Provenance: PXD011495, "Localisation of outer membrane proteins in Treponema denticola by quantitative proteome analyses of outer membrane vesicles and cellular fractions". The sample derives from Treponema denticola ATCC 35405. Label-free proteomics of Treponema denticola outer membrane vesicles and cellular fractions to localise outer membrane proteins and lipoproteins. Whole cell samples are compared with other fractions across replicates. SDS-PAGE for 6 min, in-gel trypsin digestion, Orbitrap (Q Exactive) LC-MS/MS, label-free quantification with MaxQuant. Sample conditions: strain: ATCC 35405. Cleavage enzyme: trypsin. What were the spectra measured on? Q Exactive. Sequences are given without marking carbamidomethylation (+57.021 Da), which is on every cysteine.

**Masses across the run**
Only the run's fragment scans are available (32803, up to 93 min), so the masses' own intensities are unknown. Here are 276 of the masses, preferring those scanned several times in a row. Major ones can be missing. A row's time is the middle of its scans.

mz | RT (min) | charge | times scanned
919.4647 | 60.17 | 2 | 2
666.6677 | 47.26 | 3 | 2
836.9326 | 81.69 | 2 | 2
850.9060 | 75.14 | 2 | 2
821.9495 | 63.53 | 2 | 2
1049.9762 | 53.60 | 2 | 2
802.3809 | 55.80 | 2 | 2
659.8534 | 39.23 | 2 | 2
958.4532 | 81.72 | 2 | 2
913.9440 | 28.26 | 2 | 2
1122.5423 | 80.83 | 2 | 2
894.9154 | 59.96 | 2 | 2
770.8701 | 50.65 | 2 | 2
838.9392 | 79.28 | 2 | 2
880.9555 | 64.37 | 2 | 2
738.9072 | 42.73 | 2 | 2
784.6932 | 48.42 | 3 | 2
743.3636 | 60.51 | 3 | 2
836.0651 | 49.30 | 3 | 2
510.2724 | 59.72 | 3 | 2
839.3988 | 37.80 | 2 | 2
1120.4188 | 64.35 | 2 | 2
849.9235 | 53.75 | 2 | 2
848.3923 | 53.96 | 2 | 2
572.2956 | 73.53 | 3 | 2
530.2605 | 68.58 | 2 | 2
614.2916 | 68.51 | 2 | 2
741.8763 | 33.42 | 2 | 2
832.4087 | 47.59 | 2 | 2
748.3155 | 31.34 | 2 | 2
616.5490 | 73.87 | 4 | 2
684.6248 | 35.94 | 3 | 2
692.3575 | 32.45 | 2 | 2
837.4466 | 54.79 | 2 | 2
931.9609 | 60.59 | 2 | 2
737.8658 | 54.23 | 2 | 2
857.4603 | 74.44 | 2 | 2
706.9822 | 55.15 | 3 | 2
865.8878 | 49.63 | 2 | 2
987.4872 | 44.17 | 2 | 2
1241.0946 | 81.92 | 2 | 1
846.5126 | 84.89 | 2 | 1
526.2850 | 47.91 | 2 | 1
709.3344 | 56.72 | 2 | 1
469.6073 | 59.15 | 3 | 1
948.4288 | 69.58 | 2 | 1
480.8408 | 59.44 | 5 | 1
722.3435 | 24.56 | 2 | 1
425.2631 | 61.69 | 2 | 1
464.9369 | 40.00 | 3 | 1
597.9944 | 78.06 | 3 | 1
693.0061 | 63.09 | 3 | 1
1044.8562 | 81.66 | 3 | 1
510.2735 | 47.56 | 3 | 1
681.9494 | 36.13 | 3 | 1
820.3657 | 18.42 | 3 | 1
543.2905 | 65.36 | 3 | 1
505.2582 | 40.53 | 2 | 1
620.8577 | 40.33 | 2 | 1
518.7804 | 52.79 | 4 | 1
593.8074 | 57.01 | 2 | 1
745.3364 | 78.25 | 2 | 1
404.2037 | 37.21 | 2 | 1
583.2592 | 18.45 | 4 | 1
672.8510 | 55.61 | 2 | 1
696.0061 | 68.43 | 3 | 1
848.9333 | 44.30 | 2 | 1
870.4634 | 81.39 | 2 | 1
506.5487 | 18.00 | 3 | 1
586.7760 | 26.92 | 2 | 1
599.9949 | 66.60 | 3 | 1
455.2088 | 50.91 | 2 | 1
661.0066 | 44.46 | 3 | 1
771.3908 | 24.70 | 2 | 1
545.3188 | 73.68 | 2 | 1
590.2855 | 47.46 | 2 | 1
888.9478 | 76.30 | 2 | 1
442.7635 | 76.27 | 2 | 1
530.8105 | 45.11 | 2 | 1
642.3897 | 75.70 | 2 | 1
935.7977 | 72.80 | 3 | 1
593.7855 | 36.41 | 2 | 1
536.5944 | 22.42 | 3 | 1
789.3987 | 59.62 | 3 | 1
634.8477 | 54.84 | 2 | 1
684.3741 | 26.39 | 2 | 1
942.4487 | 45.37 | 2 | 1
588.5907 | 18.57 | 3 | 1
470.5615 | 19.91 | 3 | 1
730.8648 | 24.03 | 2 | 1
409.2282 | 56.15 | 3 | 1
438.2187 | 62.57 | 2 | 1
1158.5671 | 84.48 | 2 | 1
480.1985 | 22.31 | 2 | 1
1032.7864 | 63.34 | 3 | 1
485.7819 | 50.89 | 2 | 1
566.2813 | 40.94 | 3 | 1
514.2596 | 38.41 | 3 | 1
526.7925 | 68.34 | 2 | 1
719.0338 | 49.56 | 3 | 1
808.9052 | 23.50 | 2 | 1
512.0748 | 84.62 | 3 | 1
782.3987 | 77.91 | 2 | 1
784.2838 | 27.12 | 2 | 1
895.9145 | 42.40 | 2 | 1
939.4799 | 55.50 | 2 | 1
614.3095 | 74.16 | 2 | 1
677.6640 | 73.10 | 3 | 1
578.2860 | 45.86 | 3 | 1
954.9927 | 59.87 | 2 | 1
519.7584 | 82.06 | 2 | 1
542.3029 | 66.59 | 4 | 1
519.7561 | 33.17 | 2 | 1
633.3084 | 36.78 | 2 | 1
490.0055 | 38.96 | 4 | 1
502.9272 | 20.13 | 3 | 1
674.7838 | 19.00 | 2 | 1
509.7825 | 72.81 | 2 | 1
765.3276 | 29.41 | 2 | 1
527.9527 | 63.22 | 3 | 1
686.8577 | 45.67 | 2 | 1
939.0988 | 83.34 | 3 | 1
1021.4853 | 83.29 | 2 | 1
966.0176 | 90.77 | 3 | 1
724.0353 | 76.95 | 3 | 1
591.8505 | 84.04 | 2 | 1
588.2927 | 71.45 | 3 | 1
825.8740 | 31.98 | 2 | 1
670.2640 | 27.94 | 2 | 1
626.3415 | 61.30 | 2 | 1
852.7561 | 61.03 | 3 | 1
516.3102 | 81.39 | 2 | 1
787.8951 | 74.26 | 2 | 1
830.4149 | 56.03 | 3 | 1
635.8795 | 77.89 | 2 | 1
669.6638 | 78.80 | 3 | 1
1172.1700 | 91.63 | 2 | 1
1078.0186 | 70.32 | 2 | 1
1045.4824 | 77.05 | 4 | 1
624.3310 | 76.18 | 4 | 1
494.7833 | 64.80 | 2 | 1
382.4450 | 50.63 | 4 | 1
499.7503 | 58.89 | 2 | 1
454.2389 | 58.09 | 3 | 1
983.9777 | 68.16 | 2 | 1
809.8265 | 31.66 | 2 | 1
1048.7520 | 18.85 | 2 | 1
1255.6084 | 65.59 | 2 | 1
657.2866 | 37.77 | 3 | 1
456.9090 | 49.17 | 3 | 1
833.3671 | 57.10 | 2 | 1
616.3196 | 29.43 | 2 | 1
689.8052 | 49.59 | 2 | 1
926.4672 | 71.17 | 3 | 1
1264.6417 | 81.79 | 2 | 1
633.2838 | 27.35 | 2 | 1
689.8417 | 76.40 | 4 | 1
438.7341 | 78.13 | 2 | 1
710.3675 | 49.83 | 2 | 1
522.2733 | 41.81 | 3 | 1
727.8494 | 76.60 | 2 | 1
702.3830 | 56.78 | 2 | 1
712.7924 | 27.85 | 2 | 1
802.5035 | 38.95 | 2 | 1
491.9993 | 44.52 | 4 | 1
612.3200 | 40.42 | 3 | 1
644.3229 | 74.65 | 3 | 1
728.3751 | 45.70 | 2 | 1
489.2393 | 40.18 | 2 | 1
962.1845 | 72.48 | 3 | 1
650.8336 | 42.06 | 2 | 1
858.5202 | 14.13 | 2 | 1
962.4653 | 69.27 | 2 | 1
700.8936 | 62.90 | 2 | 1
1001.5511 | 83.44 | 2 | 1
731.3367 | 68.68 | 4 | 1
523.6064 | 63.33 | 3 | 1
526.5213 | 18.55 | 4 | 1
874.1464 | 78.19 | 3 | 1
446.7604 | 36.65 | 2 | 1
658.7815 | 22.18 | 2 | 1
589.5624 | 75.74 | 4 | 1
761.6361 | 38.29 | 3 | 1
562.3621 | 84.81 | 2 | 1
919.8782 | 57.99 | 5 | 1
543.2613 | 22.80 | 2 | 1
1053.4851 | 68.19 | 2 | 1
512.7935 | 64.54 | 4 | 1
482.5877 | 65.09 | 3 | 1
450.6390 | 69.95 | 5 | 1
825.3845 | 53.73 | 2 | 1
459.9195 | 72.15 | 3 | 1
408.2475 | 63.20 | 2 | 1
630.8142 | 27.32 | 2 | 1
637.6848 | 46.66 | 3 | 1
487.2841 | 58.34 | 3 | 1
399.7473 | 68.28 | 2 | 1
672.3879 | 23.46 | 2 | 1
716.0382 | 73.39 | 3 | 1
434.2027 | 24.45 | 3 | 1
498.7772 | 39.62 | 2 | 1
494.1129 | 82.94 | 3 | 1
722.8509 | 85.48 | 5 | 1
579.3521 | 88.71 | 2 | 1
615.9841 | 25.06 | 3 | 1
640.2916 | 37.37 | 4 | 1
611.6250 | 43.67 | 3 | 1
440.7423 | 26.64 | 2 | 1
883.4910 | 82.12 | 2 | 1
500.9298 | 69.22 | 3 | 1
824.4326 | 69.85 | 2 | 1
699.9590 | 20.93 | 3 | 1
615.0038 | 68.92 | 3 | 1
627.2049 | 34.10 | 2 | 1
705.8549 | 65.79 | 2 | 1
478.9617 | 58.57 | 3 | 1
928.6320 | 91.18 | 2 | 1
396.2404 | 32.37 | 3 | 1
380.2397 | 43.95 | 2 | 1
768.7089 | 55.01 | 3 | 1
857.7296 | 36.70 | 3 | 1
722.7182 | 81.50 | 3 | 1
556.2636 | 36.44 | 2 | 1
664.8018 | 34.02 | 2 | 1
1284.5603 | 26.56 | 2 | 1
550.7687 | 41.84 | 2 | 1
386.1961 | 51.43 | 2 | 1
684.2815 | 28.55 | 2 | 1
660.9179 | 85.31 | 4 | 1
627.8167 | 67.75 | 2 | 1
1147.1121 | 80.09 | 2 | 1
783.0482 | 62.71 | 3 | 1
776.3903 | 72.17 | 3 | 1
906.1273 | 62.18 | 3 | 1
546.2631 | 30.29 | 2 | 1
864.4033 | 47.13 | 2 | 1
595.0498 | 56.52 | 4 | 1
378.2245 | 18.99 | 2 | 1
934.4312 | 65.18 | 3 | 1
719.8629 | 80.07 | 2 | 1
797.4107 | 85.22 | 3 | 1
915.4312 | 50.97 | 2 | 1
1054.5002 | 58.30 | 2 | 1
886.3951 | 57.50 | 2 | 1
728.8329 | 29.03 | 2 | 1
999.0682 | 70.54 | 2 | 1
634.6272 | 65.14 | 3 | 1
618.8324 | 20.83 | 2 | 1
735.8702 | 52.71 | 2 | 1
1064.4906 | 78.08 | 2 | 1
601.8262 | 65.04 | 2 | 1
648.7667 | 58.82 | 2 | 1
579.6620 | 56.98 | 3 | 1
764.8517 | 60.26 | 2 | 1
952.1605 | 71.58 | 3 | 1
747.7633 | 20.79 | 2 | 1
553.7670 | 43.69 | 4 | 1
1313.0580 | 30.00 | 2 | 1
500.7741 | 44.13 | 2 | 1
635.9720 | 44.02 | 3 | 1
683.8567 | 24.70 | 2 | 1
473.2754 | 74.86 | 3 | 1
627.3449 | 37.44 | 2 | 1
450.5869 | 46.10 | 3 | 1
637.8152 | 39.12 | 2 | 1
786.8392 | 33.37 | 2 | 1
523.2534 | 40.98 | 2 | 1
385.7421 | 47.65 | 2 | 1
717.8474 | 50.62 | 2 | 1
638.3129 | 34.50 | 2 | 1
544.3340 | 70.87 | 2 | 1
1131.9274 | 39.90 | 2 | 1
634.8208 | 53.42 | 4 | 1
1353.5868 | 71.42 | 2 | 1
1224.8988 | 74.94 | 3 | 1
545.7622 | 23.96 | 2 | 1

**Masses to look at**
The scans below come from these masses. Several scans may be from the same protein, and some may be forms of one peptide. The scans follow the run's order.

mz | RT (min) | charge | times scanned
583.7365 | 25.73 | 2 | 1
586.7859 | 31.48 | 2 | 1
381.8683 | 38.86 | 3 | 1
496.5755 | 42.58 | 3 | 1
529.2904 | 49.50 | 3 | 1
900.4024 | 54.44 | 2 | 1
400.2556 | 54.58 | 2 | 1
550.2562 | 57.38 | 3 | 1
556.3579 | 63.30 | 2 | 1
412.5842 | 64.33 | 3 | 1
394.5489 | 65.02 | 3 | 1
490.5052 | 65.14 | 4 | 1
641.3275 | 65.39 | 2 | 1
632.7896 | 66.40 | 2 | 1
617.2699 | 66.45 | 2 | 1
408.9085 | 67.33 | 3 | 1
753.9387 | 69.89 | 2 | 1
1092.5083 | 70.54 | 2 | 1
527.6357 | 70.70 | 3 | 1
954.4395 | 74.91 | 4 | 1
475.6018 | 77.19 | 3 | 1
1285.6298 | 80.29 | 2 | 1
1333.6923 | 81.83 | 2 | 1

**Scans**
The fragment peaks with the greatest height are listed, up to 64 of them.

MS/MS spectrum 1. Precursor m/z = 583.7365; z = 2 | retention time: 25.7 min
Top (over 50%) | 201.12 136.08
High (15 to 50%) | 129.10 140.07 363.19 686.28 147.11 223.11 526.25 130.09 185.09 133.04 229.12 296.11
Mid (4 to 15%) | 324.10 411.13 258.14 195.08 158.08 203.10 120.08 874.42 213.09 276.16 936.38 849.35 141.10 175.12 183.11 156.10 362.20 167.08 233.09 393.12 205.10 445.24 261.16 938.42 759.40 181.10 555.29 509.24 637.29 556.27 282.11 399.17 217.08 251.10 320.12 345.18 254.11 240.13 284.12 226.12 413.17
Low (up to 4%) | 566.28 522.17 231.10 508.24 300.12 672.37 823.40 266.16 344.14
Likeliest peptide: ETSYCYSEK [near certain, 99%]
From: DNA topoisomerase (ATP-hydrolyzing) (TDE_2245, Q73KH3)
Fragment assignments: 136.08 immonium Y, 129.10 y1-H2O, 363.19 y3, 686.28 y5, 147.11 y1, 526.25 y4, 130.09 y1-NH3, 133.04 immonium C(cam), 411.13 int SYC, 258.14 y2-H2O, 203.10 a2, 213.09 b2-H2O, 276.16 y2, 936.38 y7, 849.35 y6, 393.12 int SYC-H2O, 345.18 y3-H2O, 231.10 b2, 508.24 y4-H2O, 300.12 b3-H2O

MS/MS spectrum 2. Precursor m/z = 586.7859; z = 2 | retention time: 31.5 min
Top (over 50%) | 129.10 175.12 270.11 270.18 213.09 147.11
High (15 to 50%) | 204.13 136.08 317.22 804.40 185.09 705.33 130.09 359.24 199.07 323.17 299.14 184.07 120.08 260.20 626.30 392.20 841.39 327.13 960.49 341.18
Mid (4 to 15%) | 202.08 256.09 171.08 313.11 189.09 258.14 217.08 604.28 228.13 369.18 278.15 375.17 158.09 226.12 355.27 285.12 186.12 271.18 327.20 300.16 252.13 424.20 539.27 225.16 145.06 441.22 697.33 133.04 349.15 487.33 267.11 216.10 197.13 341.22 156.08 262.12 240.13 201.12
Likeliest peptide: no peptide assigned

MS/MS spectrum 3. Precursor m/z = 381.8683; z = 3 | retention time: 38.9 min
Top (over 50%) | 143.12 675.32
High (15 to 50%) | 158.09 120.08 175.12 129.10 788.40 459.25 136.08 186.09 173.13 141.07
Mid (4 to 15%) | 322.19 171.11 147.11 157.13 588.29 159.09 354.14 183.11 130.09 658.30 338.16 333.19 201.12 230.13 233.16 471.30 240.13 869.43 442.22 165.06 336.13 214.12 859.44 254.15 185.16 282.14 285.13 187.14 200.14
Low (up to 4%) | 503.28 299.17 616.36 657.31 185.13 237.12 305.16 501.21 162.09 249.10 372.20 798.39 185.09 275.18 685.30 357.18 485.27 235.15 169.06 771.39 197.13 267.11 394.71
Likeliest peptide: AVNALSEHFR [near certain, 99%]
From: DNA topoisomerase (ATP-hydrolyzing) (TDE_2245, Q73KH3)
Fragment assignments: 143.12 a2, 675.32 y5, 158.09 y1-NH3, 120.08 immonium F, 175.12 y1, 788.40 y6, 459.25 y3, 186.09 int NA, 173.13 int LS-CO, 322.19 y2, 171.11 b2, 157.13 int AL-CO, 588.29 y4, 354.14 int SEH, 183.11 int LS-H2O, 658.30 y5-NH3, 338.16 y5²⁺, 201.12 int LS, 230.13 y3²⁺, 442.22 y3-NH3, 336.13 int SEH-H2O, 214.12 int VN, 859.44 y7, 285.13 int HF, 299.17 int NAL, 657.31 y5-H2O, 185.13 int AL, 305.16 y2-NH3, 501.21 int SEHF, 249.10 int EH-H2O, 267.11 int EH, 394.71 y6²⁺

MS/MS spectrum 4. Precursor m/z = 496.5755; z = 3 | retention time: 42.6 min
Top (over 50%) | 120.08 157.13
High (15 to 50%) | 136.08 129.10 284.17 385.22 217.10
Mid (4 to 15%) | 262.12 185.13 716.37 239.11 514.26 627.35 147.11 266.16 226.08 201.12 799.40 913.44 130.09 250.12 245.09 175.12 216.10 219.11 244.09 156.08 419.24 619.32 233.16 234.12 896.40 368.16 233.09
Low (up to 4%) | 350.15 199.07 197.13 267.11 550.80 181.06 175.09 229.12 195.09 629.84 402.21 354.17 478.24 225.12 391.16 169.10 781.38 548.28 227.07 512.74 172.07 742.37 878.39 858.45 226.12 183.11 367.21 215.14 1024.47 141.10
Likeliest peptide: ALFNENGDIETHK [near certain, 99%]
From: Ribonucleoside-diphosphate reductase subunit beta (nrdB, Q73QV8)
Fragment assignments: 120.08 immonium F, 157.13 a2, 129.10 y1-H2O, 284.17 y2, 385.22 y3, 262.12 int FN, 185.13 b2, 239.11 int TH, 514.26 y4, 627.35 y5, 147.11 y1, 266.16 y2-H2O, 226.08 int NE-H2O, 201.12 int DI-CO, 799.40 y7, 913.44 y8, 130.09 y1-NH3, 216.10 int NE-CO, 244.09 int NE, 234.12 int FN-CO, 368.16 int ETH, 350.15 int ETH-H2O, 229.12 int DI, 391.16 int FNE, 781.38 y7-H2O, 512.74 y9-H2O²⁺, 172.07 int NG, 742.37 y6, 367.21 y3-H2O, 1024.47 y9-H2O

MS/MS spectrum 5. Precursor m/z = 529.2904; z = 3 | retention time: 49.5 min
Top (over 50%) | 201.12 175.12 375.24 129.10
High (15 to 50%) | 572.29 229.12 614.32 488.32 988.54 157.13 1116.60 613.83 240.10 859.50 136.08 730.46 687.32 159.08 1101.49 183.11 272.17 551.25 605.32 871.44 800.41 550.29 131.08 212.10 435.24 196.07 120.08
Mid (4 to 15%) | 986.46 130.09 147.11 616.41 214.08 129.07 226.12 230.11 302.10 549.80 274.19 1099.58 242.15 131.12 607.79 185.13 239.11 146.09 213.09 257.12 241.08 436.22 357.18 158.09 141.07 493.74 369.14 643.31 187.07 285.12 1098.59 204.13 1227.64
Likeliest peptide: IDIQQEENKITVR [near certain, 99%]
From: DNA topoisomerase (ATP-hydrolyzing) (TDE_2245, Q73KH3)
Fragment assignments: 201.12 a2, 175.12 y1, 375.24 y3, 229.12 b2, 614.32 y10-NH3²⁺, 488.32 y4, 988.54 y8, 1116.60 y9, 613.83 y10-H2O²⁺, 859.50 y7, 730.46 y6, 550.29 y9-NH3²⁺, 616.41 y5, 549.80 y9-H2O²⁺, 274.19 y2, 1099.58 y9-NH3, 242.15 int IQ, 257.12 int QQ, 357.18 int DIQ, 158.09 y1-NH3, 1098.59 y9-H2O, 1227.64 y10-NH3
Likely also present: GSSAAIDDAIDHYPR/3 at m/z 529.92, with 272.17 y2, 435.24 y3, 572.29 y4, 687.32 y5, 800.41 y6, 871.44 y7, 986.46 y8, 1101.49 y9

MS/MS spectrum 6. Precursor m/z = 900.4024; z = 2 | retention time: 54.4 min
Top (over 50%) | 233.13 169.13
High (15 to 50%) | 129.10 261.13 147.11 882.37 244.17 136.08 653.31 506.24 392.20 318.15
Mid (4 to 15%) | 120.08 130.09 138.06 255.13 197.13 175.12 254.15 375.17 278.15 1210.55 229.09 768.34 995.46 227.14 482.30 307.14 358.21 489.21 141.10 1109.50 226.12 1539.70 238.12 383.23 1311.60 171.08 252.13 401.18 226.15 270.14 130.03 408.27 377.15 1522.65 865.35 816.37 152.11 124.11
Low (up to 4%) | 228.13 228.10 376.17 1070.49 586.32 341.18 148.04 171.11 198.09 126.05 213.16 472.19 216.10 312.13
Likeliest peptide: M[+15.9949]IGGNTTNLNDFNNMK [near certain, 99%]
From: Ribonucleoside-diphosphate reductase subunit beta (nrdB, Q73QV8)
Fragment assignments: 233.13 a2, 129.10 y1-H2O, 261.13 b2, 147.11 y1, 882.37 y7, 653.31 y5, 506.24 y4, 392.20 y3, 318.15 b3, 120.08 immonium F, 130.09 y1-NH3, 197.13 b2-CH4SO, 254.15 b3-CH4SO, 375.17 b4, 278.15 y2, 1210.55 y10, 229.09 int NN, 768.34 y6, 995.46 y8, 489.21 b5, 1109.50 y9, 1539.70 y14, 1311.60 y11, 377.15 int NDF, 1522.65 b14, 865.35 y7-NH3, 228.13 int NL, 171.11 int IG, 198.09 int NT-H2O, 472.19 b5-NH3, 216.10 int NT

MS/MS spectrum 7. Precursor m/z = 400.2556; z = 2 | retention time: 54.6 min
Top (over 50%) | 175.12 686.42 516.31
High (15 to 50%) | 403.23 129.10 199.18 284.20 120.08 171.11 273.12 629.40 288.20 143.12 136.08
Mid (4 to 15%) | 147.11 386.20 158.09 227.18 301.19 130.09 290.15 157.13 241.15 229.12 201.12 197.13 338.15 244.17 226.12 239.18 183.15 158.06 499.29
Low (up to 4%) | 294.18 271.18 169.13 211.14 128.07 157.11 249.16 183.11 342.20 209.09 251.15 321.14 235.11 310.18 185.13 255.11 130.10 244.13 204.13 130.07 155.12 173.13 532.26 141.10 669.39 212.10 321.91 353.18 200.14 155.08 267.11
Likeliest peptide: IGIIIDR [near certain, 99%]
From: Purine-binding chemotaxis protein (cheW-2, Q73MC0)
Fragment assignments: 175.12 y1, 686.42 y6, 516.31 y4, 403.23 y3, 199.18 int II-CO, 284.20 b3, 171.11 b2, 273.12 y2-NH3, 629.40 y5, 143.12 a2, 386.20 y3-NH3, 158.09 y1-NH3, 227.18 int II, 290.15 y2, 229.12 int ID, 201.12 int ID-CO, 499.29 y4-NH3, 157.11 y1-H2O, 342.20 int IID, 669.39 y6-NH3

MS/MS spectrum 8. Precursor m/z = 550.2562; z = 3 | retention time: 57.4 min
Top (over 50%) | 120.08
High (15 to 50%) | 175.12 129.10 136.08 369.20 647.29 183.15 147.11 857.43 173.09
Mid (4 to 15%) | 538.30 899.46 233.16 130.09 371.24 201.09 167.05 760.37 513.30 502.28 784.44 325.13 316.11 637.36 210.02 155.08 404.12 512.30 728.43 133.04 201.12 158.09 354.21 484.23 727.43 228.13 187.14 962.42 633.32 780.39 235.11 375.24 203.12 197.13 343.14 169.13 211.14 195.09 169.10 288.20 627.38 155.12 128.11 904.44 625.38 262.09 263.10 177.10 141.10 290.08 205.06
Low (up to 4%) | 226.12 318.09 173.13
Likeliest peptide: CENLGFAPIYDGHR [near certain, 99%]
From: Ribonucleoside-diphosphate reductase subunit beta (nrdB, Q73QV8)
Fragment assignments: 120.08 immonium F, 175.12 y1, 136.08 immonium Y, 369.20 y3, 647.29 y5, 183.15 int PI-CO, 857.43 y7, 760.37 y6, 404.12 b3, 133.04 a1, 158.09 y1-NH3, 484.23 y4, 228.13 int NL, 211.14 int PI, 195.09 int GH, 169.10 int AP, 262.09 a2, 141.10 int AP-CO, 290.08 b2

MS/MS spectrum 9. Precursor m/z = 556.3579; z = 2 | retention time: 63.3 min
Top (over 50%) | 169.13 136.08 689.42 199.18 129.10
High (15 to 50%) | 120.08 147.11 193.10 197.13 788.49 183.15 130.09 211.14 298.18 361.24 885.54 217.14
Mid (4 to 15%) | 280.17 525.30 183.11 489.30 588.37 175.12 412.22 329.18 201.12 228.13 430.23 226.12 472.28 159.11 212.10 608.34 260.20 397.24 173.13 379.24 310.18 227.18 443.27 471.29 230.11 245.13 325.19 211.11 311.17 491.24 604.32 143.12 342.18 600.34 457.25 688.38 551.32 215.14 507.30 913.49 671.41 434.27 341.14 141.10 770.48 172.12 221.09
Likeliest peptide: LLPVTVQTLK [near certain, 99%]
From: DNA topoisomerase (ATP-hydrolyzing) (TDE_2245, Q73KH3)
Fragment assignments: 689.42 y6, 199.18 a2, 129.10 y1-H2O, 147.11 y1, 788.49 y7, 130.09 y1-NH3, 298.18 int PVT, 361.24 y3, 885.54 y8, 280.17 int PVT-H2O, 525.30 int PVTVQ, 489.30 y4, 588.37 y5, 329.18 int TVQ, 430.23 int TVQT, 472.28 y4-NH3, 260.20 y2, 397.24 int PVTV, 227.18 b2, 443.27 y8²⁺, 471.29 y4-H2O, 311.17 int TVQ-H2O, 671.41 y6-H2O, 434.27 y8-H2O²⁺, 770.48 y7-H2O

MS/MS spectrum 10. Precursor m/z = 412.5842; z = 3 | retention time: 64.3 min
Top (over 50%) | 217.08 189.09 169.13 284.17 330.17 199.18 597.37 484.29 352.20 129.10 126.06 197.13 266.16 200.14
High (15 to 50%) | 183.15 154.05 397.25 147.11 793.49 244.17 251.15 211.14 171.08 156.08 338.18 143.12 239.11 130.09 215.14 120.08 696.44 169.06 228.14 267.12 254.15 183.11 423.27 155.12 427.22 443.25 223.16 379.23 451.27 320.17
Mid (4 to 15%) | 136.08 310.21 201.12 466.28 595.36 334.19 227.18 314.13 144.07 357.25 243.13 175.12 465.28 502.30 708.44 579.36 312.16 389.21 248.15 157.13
Likeliest peptide: SEIIPVISLHK [near certain, 99%]
From: Purine-binding chemotaxis protein (cheW-2, Q73MC0)
Fragment assignments: 217.08 b2, 189.09 a2, 284.17 y2, 330.17 b3, 597.37 y5, 484.29 y4, 129.10 y1-H2O, 266.16 y2-H2O, 147.11 y1, 793.49 y7, 338.18 int SLH, 130.09 y1-NH3, 696.44 y6, 443.25 b4, 451.27 int ISLH, 320.17 int SLH-H2O, 310.21 int IPV, 466.28 y4-H2O, 579.36 y5-H2O, 312.16 b3-H2O

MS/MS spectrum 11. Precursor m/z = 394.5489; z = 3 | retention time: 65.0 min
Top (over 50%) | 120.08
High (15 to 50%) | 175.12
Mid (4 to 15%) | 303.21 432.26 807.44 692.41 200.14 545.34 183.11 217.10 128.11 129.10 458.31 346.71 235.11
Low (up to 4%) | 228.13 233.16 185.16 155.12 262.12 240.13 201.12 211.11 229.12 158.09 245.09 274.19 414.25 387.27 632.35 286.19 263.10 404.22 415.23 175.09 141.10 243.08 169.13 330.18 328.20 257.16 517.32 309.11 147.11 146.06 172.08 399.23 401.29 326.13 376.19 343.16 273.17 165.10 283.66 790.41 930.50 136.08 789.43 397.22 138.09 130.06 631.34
Likeliest peptide: FNLDFIEKR [near certain, 99%]
From: DNA topoisomerase (ATP-hydrolyzing) (TDE_2245, Q73KH3)
Fragment assignments: 120.08 immonium F, 175.12 y1, 303.21 y2, 432.26 y3, 807.44 y6, 692.41 y5, 200.14 int NL-CO, 545.34 y4, 346.71 y5²⁺, 235.11 int DF-CO, 228.13 int NL, 262.12 b2, 201.12 int LD-CO, 229.12 int LD, 158.09 y1-NH3, 245.09 b2-NH3, 414.25 y3-H2O, 286.19 y2-NH3, 263.10 int DF, 404.22 y6²⁺, 415.23 y3-NH3, 376.19 int LDF, 343.16 int NLD, 273.17 y4²⁺, 790.41 y6-NH3, 789.43 y6-H2O

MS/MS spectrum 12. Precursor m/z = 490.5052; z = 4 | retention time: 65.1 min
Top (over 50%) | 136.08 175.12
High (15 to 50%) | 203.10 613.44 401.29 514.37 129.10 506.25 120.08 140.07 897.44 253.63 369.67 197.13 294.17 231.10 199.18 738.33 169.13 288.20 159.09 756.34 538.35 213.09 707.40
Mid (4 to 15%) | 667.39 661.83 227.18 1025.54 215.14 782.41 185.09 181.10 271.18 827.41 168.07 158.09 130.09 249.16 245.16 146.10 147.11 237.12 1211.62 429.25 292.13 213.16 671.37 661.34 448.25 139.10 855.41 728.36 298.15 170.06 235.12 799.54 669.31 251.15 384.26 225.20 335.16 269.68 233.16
Likeliest peptide: TEILYQWKDDEHLLR [near certain, 99%]
From: Ribonucleoside-diphosphate reductase subunit beta (nrdB, Q73QV8)
Fragment assignments: 136.08 immonium Y, 175.12 y1, 203.10 a2, 401.29 y3, 897.44 y7, 231.10 b2, 199.18 int IL-CO, 288.20 y2, 159.09 immonium W, 538.35 y4, 213.09 b2-H2O, 667.39 y5, 661.83 y10-NH3²⁺, 227.18 int IL, 1025.54 y8, 782.41 y6, 271.18 y2-NH3, 158.09 y1-NH3, 1211.62 y9, 292.13 int YQ, 661.34 y10-H2O²⁺, 251.15 int HL, 384.26 y3-NH3, 269.68 y4²⁺
Likely also present: RHPDYSVVLLLR/3 at m/z 489.95, with 294.17 b2, 506.25 b4, 514.37 y4, 613.44 y5, 669.31 b5, 756.34 b6, 799.54 y7, 855.41 b7

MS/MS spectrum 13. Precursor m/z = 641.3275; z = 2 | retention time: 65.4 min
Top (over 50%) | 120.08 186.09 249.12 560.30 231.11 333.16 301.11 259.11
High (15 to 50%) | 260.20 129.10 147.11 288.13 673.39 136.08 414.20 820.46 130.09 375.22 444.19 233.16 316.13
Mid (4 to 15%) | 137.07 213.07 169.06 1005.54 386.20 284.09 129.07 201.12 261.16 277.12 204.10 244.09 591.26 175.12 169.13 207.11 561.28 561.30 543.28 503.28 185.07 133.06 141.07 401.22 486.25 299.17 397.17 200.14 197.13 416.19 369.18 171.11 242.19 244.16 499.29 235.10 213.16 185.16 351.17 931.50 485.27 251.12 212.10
Likeliest peptide: EFGQFIGQDIK [near certain, 99%]
From: DNA topoisomerase (ATP-hydrolyzing) (TDE_2245, Q73KH3)
Fragment assignments: 120.08 immonium F, 186.09 int GQ, 249.12 a2, 560.30 y5, 333.16 int FGQ, 301.11 int GQD, 259.11 b2-H2O, 260.20 y2, 129.10 y1-H2O, 147.11 y1, 673.39 y6, 414.20 int IGQD, 820.46 y7, 130.09 y1-NH3, 375.22 y3, 444.19 b4-H2O, 233.16 int FI-CO, 316.13 b3-H2O, 1005.54 y9, 261.16 int FI, 277.12 b2, 244.09 int QD, 591.26 b5-H2O, 543.28 y5-NH3, 503.28 y4, 486.25 y4-NH3, 299.17 int IGQ, 171.11 int IG, 242.19 y2-H2O, 931.50 y8-NH3, 485.27 y4-H2O

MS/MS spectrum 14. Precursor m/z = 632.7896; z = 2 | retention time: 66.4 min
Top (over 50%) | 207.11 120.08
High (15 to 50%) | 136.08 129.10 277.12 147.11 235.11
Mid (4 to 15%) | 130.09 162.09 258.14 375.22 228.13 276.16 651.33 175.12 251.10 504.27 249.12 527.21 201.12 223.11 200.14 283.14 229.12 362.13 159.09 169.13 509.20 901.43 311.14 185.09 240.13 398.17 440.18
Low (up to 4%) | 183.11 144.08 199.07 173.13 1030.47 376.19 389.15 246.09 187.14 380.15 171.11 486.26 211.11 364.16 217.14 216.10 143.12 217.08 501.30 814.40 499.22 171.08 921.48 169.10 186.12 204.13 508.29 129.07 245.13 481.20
Likeliest peptide: SFESYFEVEK [near certain, 99%]
From: Ankyrin repeat protein (TDE_2450, Q73JQ8)
Fragment assignments: 207.11 a2, 120.08 immonium F, 136.08 immonium Y, 129.10 y1-H2O, 277.12 int FE, 147.11 y1, 235.11 b2, 130.09 y1-NH3, 258.14 y2-H2O, 375.22 y3, 276.16 y2, 651.33 y5, 251.10 int SY, 504.27 y4, 249.12 int FE-CO, 527.21 int FESY, 201.12 int EV-CO, 223.11 int SY-CO, 283.14 int YF-CO, 229.12 int EV, 362.13 int ESY-H2O, 901.43 y7, 311.14 int YF, 398.17 int SYF, 440.18 int YFE, 199.07 int ES-H2O, 1030.47 y8, 376.19 int FEV, 380.15 int ESY, 486.26 y4-H2O, 211.11 int EV-H2O, 217.08 int ES, 814.40 y6

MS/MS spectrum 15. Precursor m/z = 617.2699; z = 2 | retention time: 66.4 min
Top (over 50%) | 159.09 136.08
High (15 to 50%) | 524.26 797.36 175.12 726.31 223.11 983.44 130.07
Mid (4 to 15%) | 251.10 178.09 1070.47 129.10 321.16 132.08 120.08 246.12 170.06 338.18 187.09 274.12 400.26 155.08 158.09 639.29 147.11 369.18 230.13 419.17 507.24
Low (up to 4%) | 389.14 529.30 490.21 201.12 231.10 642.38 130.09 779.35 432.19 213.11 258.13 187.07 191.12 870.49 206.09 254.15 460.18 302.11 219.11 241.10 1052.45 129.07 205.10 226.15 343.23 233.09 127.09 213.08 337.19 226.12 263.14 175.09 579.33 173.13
Likeliest peptide: YSWASDWYR [near certain, 99%]
From: Ribonucleoside-diphosphate reductase subunit beta (nrdB, Q73QV8)
Fragment assignments: 159.09 immonium W, 136.08 immonium Y, 524.26 y3, 797.36 y6, 175.12 y1, 726.31 y5, 223.11 a2, 983.44 y7, 251.10 b2, 1070.47 y8, 321.16 y2-NH3, 338.18 y2, 158.09 y1-NH3, 639.29 y4, 419.17 b3-H2O, 507.24 y3-NH3, 389.14 int SDW, 490.21 b4-H2O, 779.35 y6-H2O, 432.19 int SWAS, 460.18 int WASD, 302.11 int DW, 233.09 b2-H2O

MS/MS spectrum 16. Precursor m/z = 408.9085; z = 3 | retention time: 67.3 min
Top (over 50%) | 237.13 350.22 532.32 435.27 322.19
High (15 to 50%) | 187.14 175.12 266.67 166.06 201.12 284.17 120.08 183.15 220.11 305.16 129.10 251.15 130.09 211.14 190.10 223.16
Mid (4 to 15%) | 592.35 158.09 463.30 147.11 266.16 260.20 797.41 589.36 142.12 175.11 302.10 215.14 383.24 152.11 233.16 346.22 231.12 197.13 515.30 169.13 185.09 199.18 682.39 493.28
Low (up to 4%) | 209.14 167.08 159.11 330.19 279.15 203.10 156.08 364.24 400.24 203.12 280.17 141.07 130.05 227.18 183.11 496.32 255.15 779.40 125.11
Likeliest peptide: VHILETPLFR [near certain, 99%]
From: DNA topoisomerase (ATP-hydrolyzing) (TDE_2245, Q73KH3)
Fragment assignments: 237.13 b2, 350.22 b3, 532.32 y4, 435.27 y3, 322.19 y2, 175.12 y1, 266.67 y4²⁺, 120.08 immonium F, 183.15 int PL-CO, 305.16 y2-NH3, 251.15 int HI, 211.14 int PL, 223.16 int HI-CO, 592.35 b5, 158.09 y1-NH3, 463.30 b4, 515.30 y4-NH3, 199.18 int IL-CO, 493.28 int HILE, 209.14 a2, 364.24 int HIL, 227.18 int IL

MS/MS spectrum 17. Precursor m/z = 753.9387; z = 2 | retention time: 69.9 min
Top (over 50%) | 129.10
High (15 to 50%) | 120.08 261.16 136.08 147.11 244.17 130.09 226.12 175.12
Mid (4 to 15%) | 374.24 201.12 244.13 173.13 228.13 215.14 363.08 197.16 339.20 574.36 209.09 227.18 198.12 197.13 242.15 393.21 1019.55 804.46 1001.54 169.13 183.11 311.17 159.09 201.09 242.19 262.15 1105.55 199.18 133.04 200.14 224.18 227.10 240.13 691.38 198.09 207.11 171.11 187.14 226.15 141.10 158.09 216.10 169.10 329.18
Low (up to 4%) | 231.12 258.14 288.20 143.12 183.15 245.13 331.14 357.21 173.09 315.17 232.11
Likeliest peptide: KLNSFTLQSILNK at M+1 [near certain, 99%]
From: Rrf2 family protein (TDE_0801, Q73PJ8)
Fragment assignments: 129.10 y1-H2O, 120.08 immonium F, 261.16 y2, 147.11 y1, 130.09 y1-NH3, 374.24 y3, 244.13 y2-NH3, 339.20 b3-NH3, 574.36 y5, 1019.55 b9, 804.46 b7, 1001.54 b9-H2O, 311.17 int LQS-H2O, 242.19 b2, 224.18 b2-H2O, 691.38 b6, 329.18 int LQS, 357.21 y3-NH3, 315.17 int LNS

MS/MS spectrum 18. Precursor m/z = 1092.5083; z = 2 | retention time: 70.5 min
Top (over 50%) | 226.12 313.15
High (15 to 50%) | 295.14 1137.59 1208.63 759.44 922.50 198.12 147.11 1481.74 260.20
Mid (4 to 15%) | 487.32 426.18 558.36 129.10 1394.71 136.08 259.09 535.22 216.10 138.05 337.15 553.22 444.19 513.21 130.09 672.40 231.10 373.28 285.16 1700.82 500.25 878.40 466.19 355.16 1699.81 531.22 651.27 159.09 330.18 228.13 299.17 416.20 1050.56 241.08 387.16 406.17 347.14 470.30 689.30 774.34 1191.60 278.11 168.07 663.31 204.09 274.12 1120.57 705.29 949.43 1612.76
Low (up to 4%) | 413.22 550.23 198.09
Likeliest peptide: EEPQSMSWASQYSNANLIK at M+1 [near certain, 99%]
From: Ribonucleoside-diphosphate reductase subunit beta (nrdB, Q73QV8)
Fragment assignments: 313.15 int PQS, 295.14 int PQS-H2O, 1137.59 y10, 1208.63 y11, 759.44 y7, 922.50 y8, 147.11 y1, 1481.74 y13, 260.20 y2, 487.32 y4, 558.36 y5, 129.10 y1-H2O, 1394.71 y12, 136.08 immonium Y, 259.09 b2, 337.15 int EPQ-H2O, 553.22 b5-H2O, 444.19 int PQSM, 130.09 y1-NH3, 672.40 y6, 231.10 a2, 373.28 y3, 1700.82 y15 13C, 466.19 b4-H2O, 355.16 int EPQ, 1699.81 y15, 531.22 int PQSMS, 159.09 immonium W, 299.17 int ANL, 1050.56 y9, 241.08 b2-H2O, 387.16 int SNAN, 470.30 y4-NH3, 1191.60 y11-NH3, 1120.57 y10-NH3, 413.22 int NANL

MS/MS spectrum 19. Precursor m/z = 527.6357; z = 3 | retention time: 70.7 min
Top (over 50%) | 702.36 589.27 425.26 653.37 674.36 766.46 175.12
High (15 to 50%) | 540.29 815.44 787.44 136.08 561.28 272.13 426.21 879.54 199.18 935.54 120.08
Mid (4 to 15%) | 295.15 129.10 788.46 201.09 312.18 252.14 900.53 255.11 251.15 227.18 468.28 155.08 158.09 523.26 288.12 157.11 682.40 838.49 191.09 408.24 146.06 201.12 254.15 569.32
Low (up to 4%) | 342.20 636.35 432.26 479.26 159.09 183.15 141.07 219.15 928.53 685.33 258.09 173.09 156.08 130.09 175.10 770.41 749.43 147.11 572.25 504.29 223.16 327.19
Likeliest peptide: RDPGYLIILDIHR [near certain, 99%]
From: Purine-binding chemotaxis protein (cheW-2, Q73MC0)
Fragment assignments: 702.36 b6, 589.27 b5, 425.26 y3, 653.37 y5, 674.36 a6, 766.46 y6, 175.12 y1, 540.29 y4, 815.44 b7, 787.44 a7, 136.08 immonium Y, 561.28 a5, 272.13 b2, 426.21 b4, 879.54 y7, 199.18 int LI-CO, 295.15 y2-NH3, 312.18 y2, 900.53 a8, 255.11 b2-NH3, 251.15 int IH, 227.18 int LI, 155.08 int PG, 158.09 y1-NH3, 523.26 y4-NH3, 157.11 y1-H2O, 408.24 y3-NH3, 342.20 int ILD, 636.35 y5-NH3, 479.26 int LDIH, 928.53 b8, 685.33 b6-NH3, 749.43 y6-NH3, 572.25 b5-NH3, 223.16 int IH-CO, 327.19 y5²⁺

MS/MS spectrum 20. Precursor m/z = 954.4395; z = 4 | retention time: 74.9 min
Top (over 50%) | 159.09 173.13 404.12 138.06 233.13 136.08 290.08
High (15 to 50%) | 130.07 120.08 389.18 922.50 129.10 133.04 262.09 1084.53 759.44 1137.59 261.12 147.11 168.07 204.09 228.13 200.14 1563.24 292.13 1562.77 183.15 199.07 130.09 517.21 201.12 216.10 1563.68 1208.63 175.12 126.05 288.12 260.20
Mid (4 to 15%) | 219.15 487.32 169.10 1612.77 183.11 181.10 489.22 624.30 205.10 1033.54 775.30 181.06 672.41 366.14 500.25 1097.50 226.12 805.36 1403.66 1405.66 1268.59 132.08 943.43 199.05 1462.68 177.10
Likeliest peptide: CENLGFAPIYDGHREEPQSMSWASQYSNANLIK at M+2 [likely, 65%] / CENLGFAPIYDGHREEPQ[+0.9840]SMSWASQYSNANLIK at M+1 [long shot, 20%]
From: Ribonucleoside-diphosphate reductase subunit beta (nrdB, Q73QV8)
Fragment assignments, assuming the first: 159.09 immonium W, 404.12 b3, 136.08 immonium Y, 290.08 b2, 120.08 immonium F, 922.50 y8, 129.10 y1-H2O, 133.04 a1, 262.09 a2, 759.44 y7, 1137.59 y10, 147.11 y1, 228.13 int NL, 200.14 int NL-CO, 292.13 int QY, 130.09 y1-NH3, 517.21 b4, 216.10 int QS, 1208.63 y11, 260.20 y2, 487.32 y4, 169.10 int AP, 1612.77 y14, 205.10 int GF, 1033.54 y9-NH3, 775.30 b7-NH3, 672.41 y6, 226.12 int PQ, 1462.68 y25²⁺, 177.10 int GF-CO

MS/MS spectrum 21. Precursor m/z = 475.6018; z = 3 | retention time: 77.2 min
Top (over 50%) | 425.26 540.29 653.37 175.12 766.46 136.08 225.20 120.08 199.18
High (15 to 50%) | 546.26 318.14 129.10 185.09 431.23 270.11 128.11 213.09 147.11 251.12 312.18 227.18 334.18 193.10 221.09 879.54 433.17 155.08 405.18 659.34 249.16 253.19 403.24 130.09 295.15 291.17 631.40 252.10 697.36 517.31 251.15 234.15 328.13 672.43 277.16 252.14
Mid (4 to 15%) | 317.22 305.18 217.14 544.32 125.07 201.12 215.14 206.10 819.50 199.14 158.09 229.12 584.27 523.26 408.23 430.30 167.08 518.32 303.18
Compared with scan 19, this peptide measures about 156.10 Da lighter. The peaks in common include scan 19's y1, y2, y3, y4, y5, y6 and y7. Shifted by that mass: scan 19's b4 to 270.11 (b3 here), b5 to 433.17 (b4 here), b6 to 546.26 (b5 here), b7 to 659.34 (b6 here).
Likeliest peptide: DPGYLIILDIHR [near certain, 99%]
From: Purine-binding chemotaxis protein (cheW-2, Q73MC0)
Fragment assignments: 425.26 y3, 540.29 y4, 653.37 y5, 175.12 y1, 766.46 y6, 136.08 immonium Y, 199.18 int LI-CO, 546.26 b5, 318.14 int PGY, 185.09 a2, 431.23 int PGYL, 270.11 b3, 213.09 b2, 312.18 y2, 227.18 int LI, 334.18 int GYL, 193.10 int GY-CO, 221.09 int GY, 879.54 y7, 433.17 b4, 155.08 int PG, 405.18 a4, 659.34 b6, 249.16 int YL-CO, 295.15 y2-NH3, 252.10 b3-H2O, 251.15 int IH, 277.16 int YL, 544.32 int PGYLI, 201.12 int LD-CO, 158.09 y1-NH3, 229.12 int LD, 523.26 y4-NH3, 408.23 y3-NH3

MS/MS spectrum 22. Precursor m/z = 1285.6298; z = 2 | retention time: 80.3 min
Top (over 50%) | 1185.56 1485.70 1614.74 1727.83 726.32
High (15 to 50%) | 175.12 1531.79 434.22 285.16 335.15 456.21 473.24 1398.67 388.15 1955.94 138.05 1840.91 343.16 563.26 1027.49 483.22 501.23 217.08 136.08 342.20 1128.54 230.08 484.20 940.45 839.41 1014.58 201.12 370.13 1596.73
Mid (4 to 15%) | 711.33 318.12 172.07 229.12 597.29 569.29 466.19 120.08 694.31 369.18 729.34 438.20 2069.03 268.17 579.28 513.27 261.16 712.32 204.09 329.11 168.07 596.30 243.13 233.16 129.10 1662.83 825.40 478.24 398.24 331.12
Likeliest peptide: SENGLLDLLESNVGTSTIYEVCR at M+1 [near certain, 99%]
From: DNA topoisomerase (ATP-hydrolyzing) (TDE_2245, Q73KH3)
Fragment assignments: 1185.56 y10, 1485.70 y13, 1614.74 y14, 1727.83 y15, 726.32 y5, 175.12 y1, 434.22 y3, 285.16 int NGL, 335.15 y2, 473.24 a5, 1398.67 y12, 388.15 b4, 1955.94 y17, 1840.91 y16, 563.26 y4, 1027.49 y8, 483.22 b5-H2O, 501.23 b5, 217.08 b2, 136.08 immonium Y, 342.20 int LLD, 1128.54 y9, 484.20 b5-NH3, 940.45 y7, 839.41 y6, 201.12 int LD-CO, 370.13 b4-H2O, 1596.73 y14-H2O, 711.33 b7-H2O, 318.12 y2-NH3, 172.07 int NG, 229.12 int LD, 597.29 b6-NH3, 729.34 b7, 2069.03 y18, 712.32 b7-NH3, 596.30 b6-H2O, 243.13 int LE, 825.40 b8-NH3, 398.24 int NGLL, 331.12 b3

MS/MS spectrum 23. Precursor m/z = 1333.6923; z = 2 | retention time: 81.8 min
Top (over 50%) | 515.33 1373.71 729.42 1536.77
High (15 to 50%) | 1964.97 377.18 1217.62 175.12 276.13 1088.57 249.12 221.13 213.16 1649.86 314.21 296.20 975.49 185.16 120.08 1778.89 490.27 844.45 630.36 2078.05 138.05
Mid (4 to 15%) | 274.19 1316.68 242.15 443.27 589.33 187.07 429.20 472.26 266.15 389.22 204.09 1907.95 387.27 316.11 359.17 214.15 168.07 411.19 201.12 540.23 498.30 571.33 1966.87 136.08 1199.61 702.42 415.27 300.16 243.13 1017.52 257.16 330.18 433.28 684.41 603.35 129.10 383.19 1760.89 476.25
Likeliest peptide: LVTFQLGEELYGVEIMDVDQIVR [near certain, 99%]
From: Purine-binding chemotaxis protein (cheW-2, Q73MC0)
Fragment assignments: 515.33 y4, 1373.71 y12, 729.42 y6, 1536.77 y13, 1964.97 y17, 377.18 int TFQ, 1217.62 y10, 175.12 y1, 276.13 int FQ, 1088.57 y9, 249.12 int TF, 221.13 int TF-CO, 213.16 b2, 1649.86 y14, 314.21 b3, 296.20 b3-H2O, 975.49 y8, 185.16 a2, 120.08 immonium F, 1778.89 y15, 490.27 int TFQL, 844.45 y7, 630.36 y5, 2078.05 y18, 274.19 y2, 1316.68 y11, 242.15 int QL, 443.27 b4-H2O, 589.33 b5, 187.07 int GE, 429.20 int LGEE, 389.22 int FQL, 1907.95 y16, 387.27 y3, 316.11 int GEE, 359.17 int TFQ-H2O, 214.15 int QL-CO, 201.12 int VT, 498.30 y4-NH3, 136.08 immonium Y, 1199.61 y10-H2O, 702.42 b6, 300.16 int LGE, 243.13 int EL, 1017.52 b9, 257.16 y2-NH3, 684.41 b6-H2O, 1760.89 y15-H2O, 476.25 int VTFQ

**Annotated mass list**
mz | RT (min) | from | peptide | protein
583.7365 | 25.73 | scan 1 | ETSYCYSEK | DNA topoisomerase (ATP-hydrolyzing) (Q73KH3)
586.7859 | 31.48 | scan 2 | unlabelled | -
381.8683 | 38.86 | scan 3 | AVNALSEHFR | DNA topoisomerase (ATP-hydrolyzing) (Q73KH3)
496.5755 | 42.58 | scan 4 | ALFNENGDIETHK | nrdB
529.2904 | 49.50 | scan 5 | IDIQQEENKITVR | DNA topoisomerase (ATP-hydrolyzing) (Q73KH3)
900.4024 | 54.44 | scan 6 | M[+15.9949]IGGNTTNLNDFNNMK | nrdB
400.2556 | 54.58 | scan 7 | IGIIIDR | cheW-2
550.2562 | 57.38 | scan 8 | CENLGFAPIYDGHR | nrdB
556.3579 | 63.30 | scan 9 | LLPVTVQTLK | DNA topoisomerase (ATP-hydrolyzing) (Q73KH3)
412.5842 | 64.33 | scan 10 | SEIIPVISLHK | cheW-2
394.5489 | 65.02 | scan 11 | FNLDFIEKR | DNA topoisomerase (ATP-hydrolyzing) (Q73KH3)
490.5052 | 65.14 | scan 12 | TEILYQWKDDEHLLR | nrdB
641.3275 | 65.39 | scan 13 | EFGQFIGQDIK | DNA topoisomerase (ATP-hydrolyzing) (Q73KH3)
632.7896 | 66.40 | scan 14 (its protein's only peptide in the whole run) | SFESYFEVEK | Ankyrin repeat protein (Q73JQ8) (rests on one peptide)
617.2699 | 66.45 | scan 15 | YSWASDWYR | nrdB
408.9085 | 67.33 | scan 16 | VHILETPLFR | DNA topoisomerase (ATP-hydrolyzing) (Q73KH3)
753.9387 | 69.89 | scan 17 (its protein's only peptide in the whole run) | KLNSFTLQSILNK at M+1 | Rrf2 family protein (Q73PJ8) (rests on one peptide)
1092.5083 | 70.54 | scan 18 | EEPQSMSWASQYSNANLIK at M+1 | nrdB
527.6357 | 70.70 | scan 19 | RDPGYLIILDIHR | cheW-2
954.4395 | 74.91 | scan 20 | CENLGFAPIYDGHREEPQSMSWASQYSNANLIK at M+2 (uncertain) | nrdB
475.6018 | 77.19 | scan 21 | DPGYLIILDIHR | cheW-2
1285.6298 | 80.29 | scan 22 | SENGLLDLLESNVGTSTIYEVCR at M+1 | DNA topoisomerase (ATP-hydrolyzing) (Q73KH3)
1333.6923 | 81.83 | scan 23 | LVTFQLGEELYGVEIMDVDQIVR | cheW-2

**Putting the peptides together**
- Scans 1, 3, 5, 9, 11, 13, 16 and 22: 8 peptides of DNA topoisomerase (ATP-hydrolyzing) (TDE_2245, Q73KH3). These scans cover residues 66-78, 120-129, 180-188, 210-232, 503-512, 518-526 and 554-574 of its 605 residues.
- Scans 4, 6, 8, 12, 15, 18 and 20: 7 peptides of Ribonucleoside-diphosphate reductase subunit beta (nrdB, Q73QV8). These scans cover residues 12-24, 27-51, 145-159 and 298-330 of its 351 residues.
- Scans 7, 10, 19, 21 and 23: 5 peptides of Purine-binding chemotaxis protein (cheW-2, Q73MC0). These scans cover residues 21-43, 65-75, 104-110 and 143-155 of its 168 residues.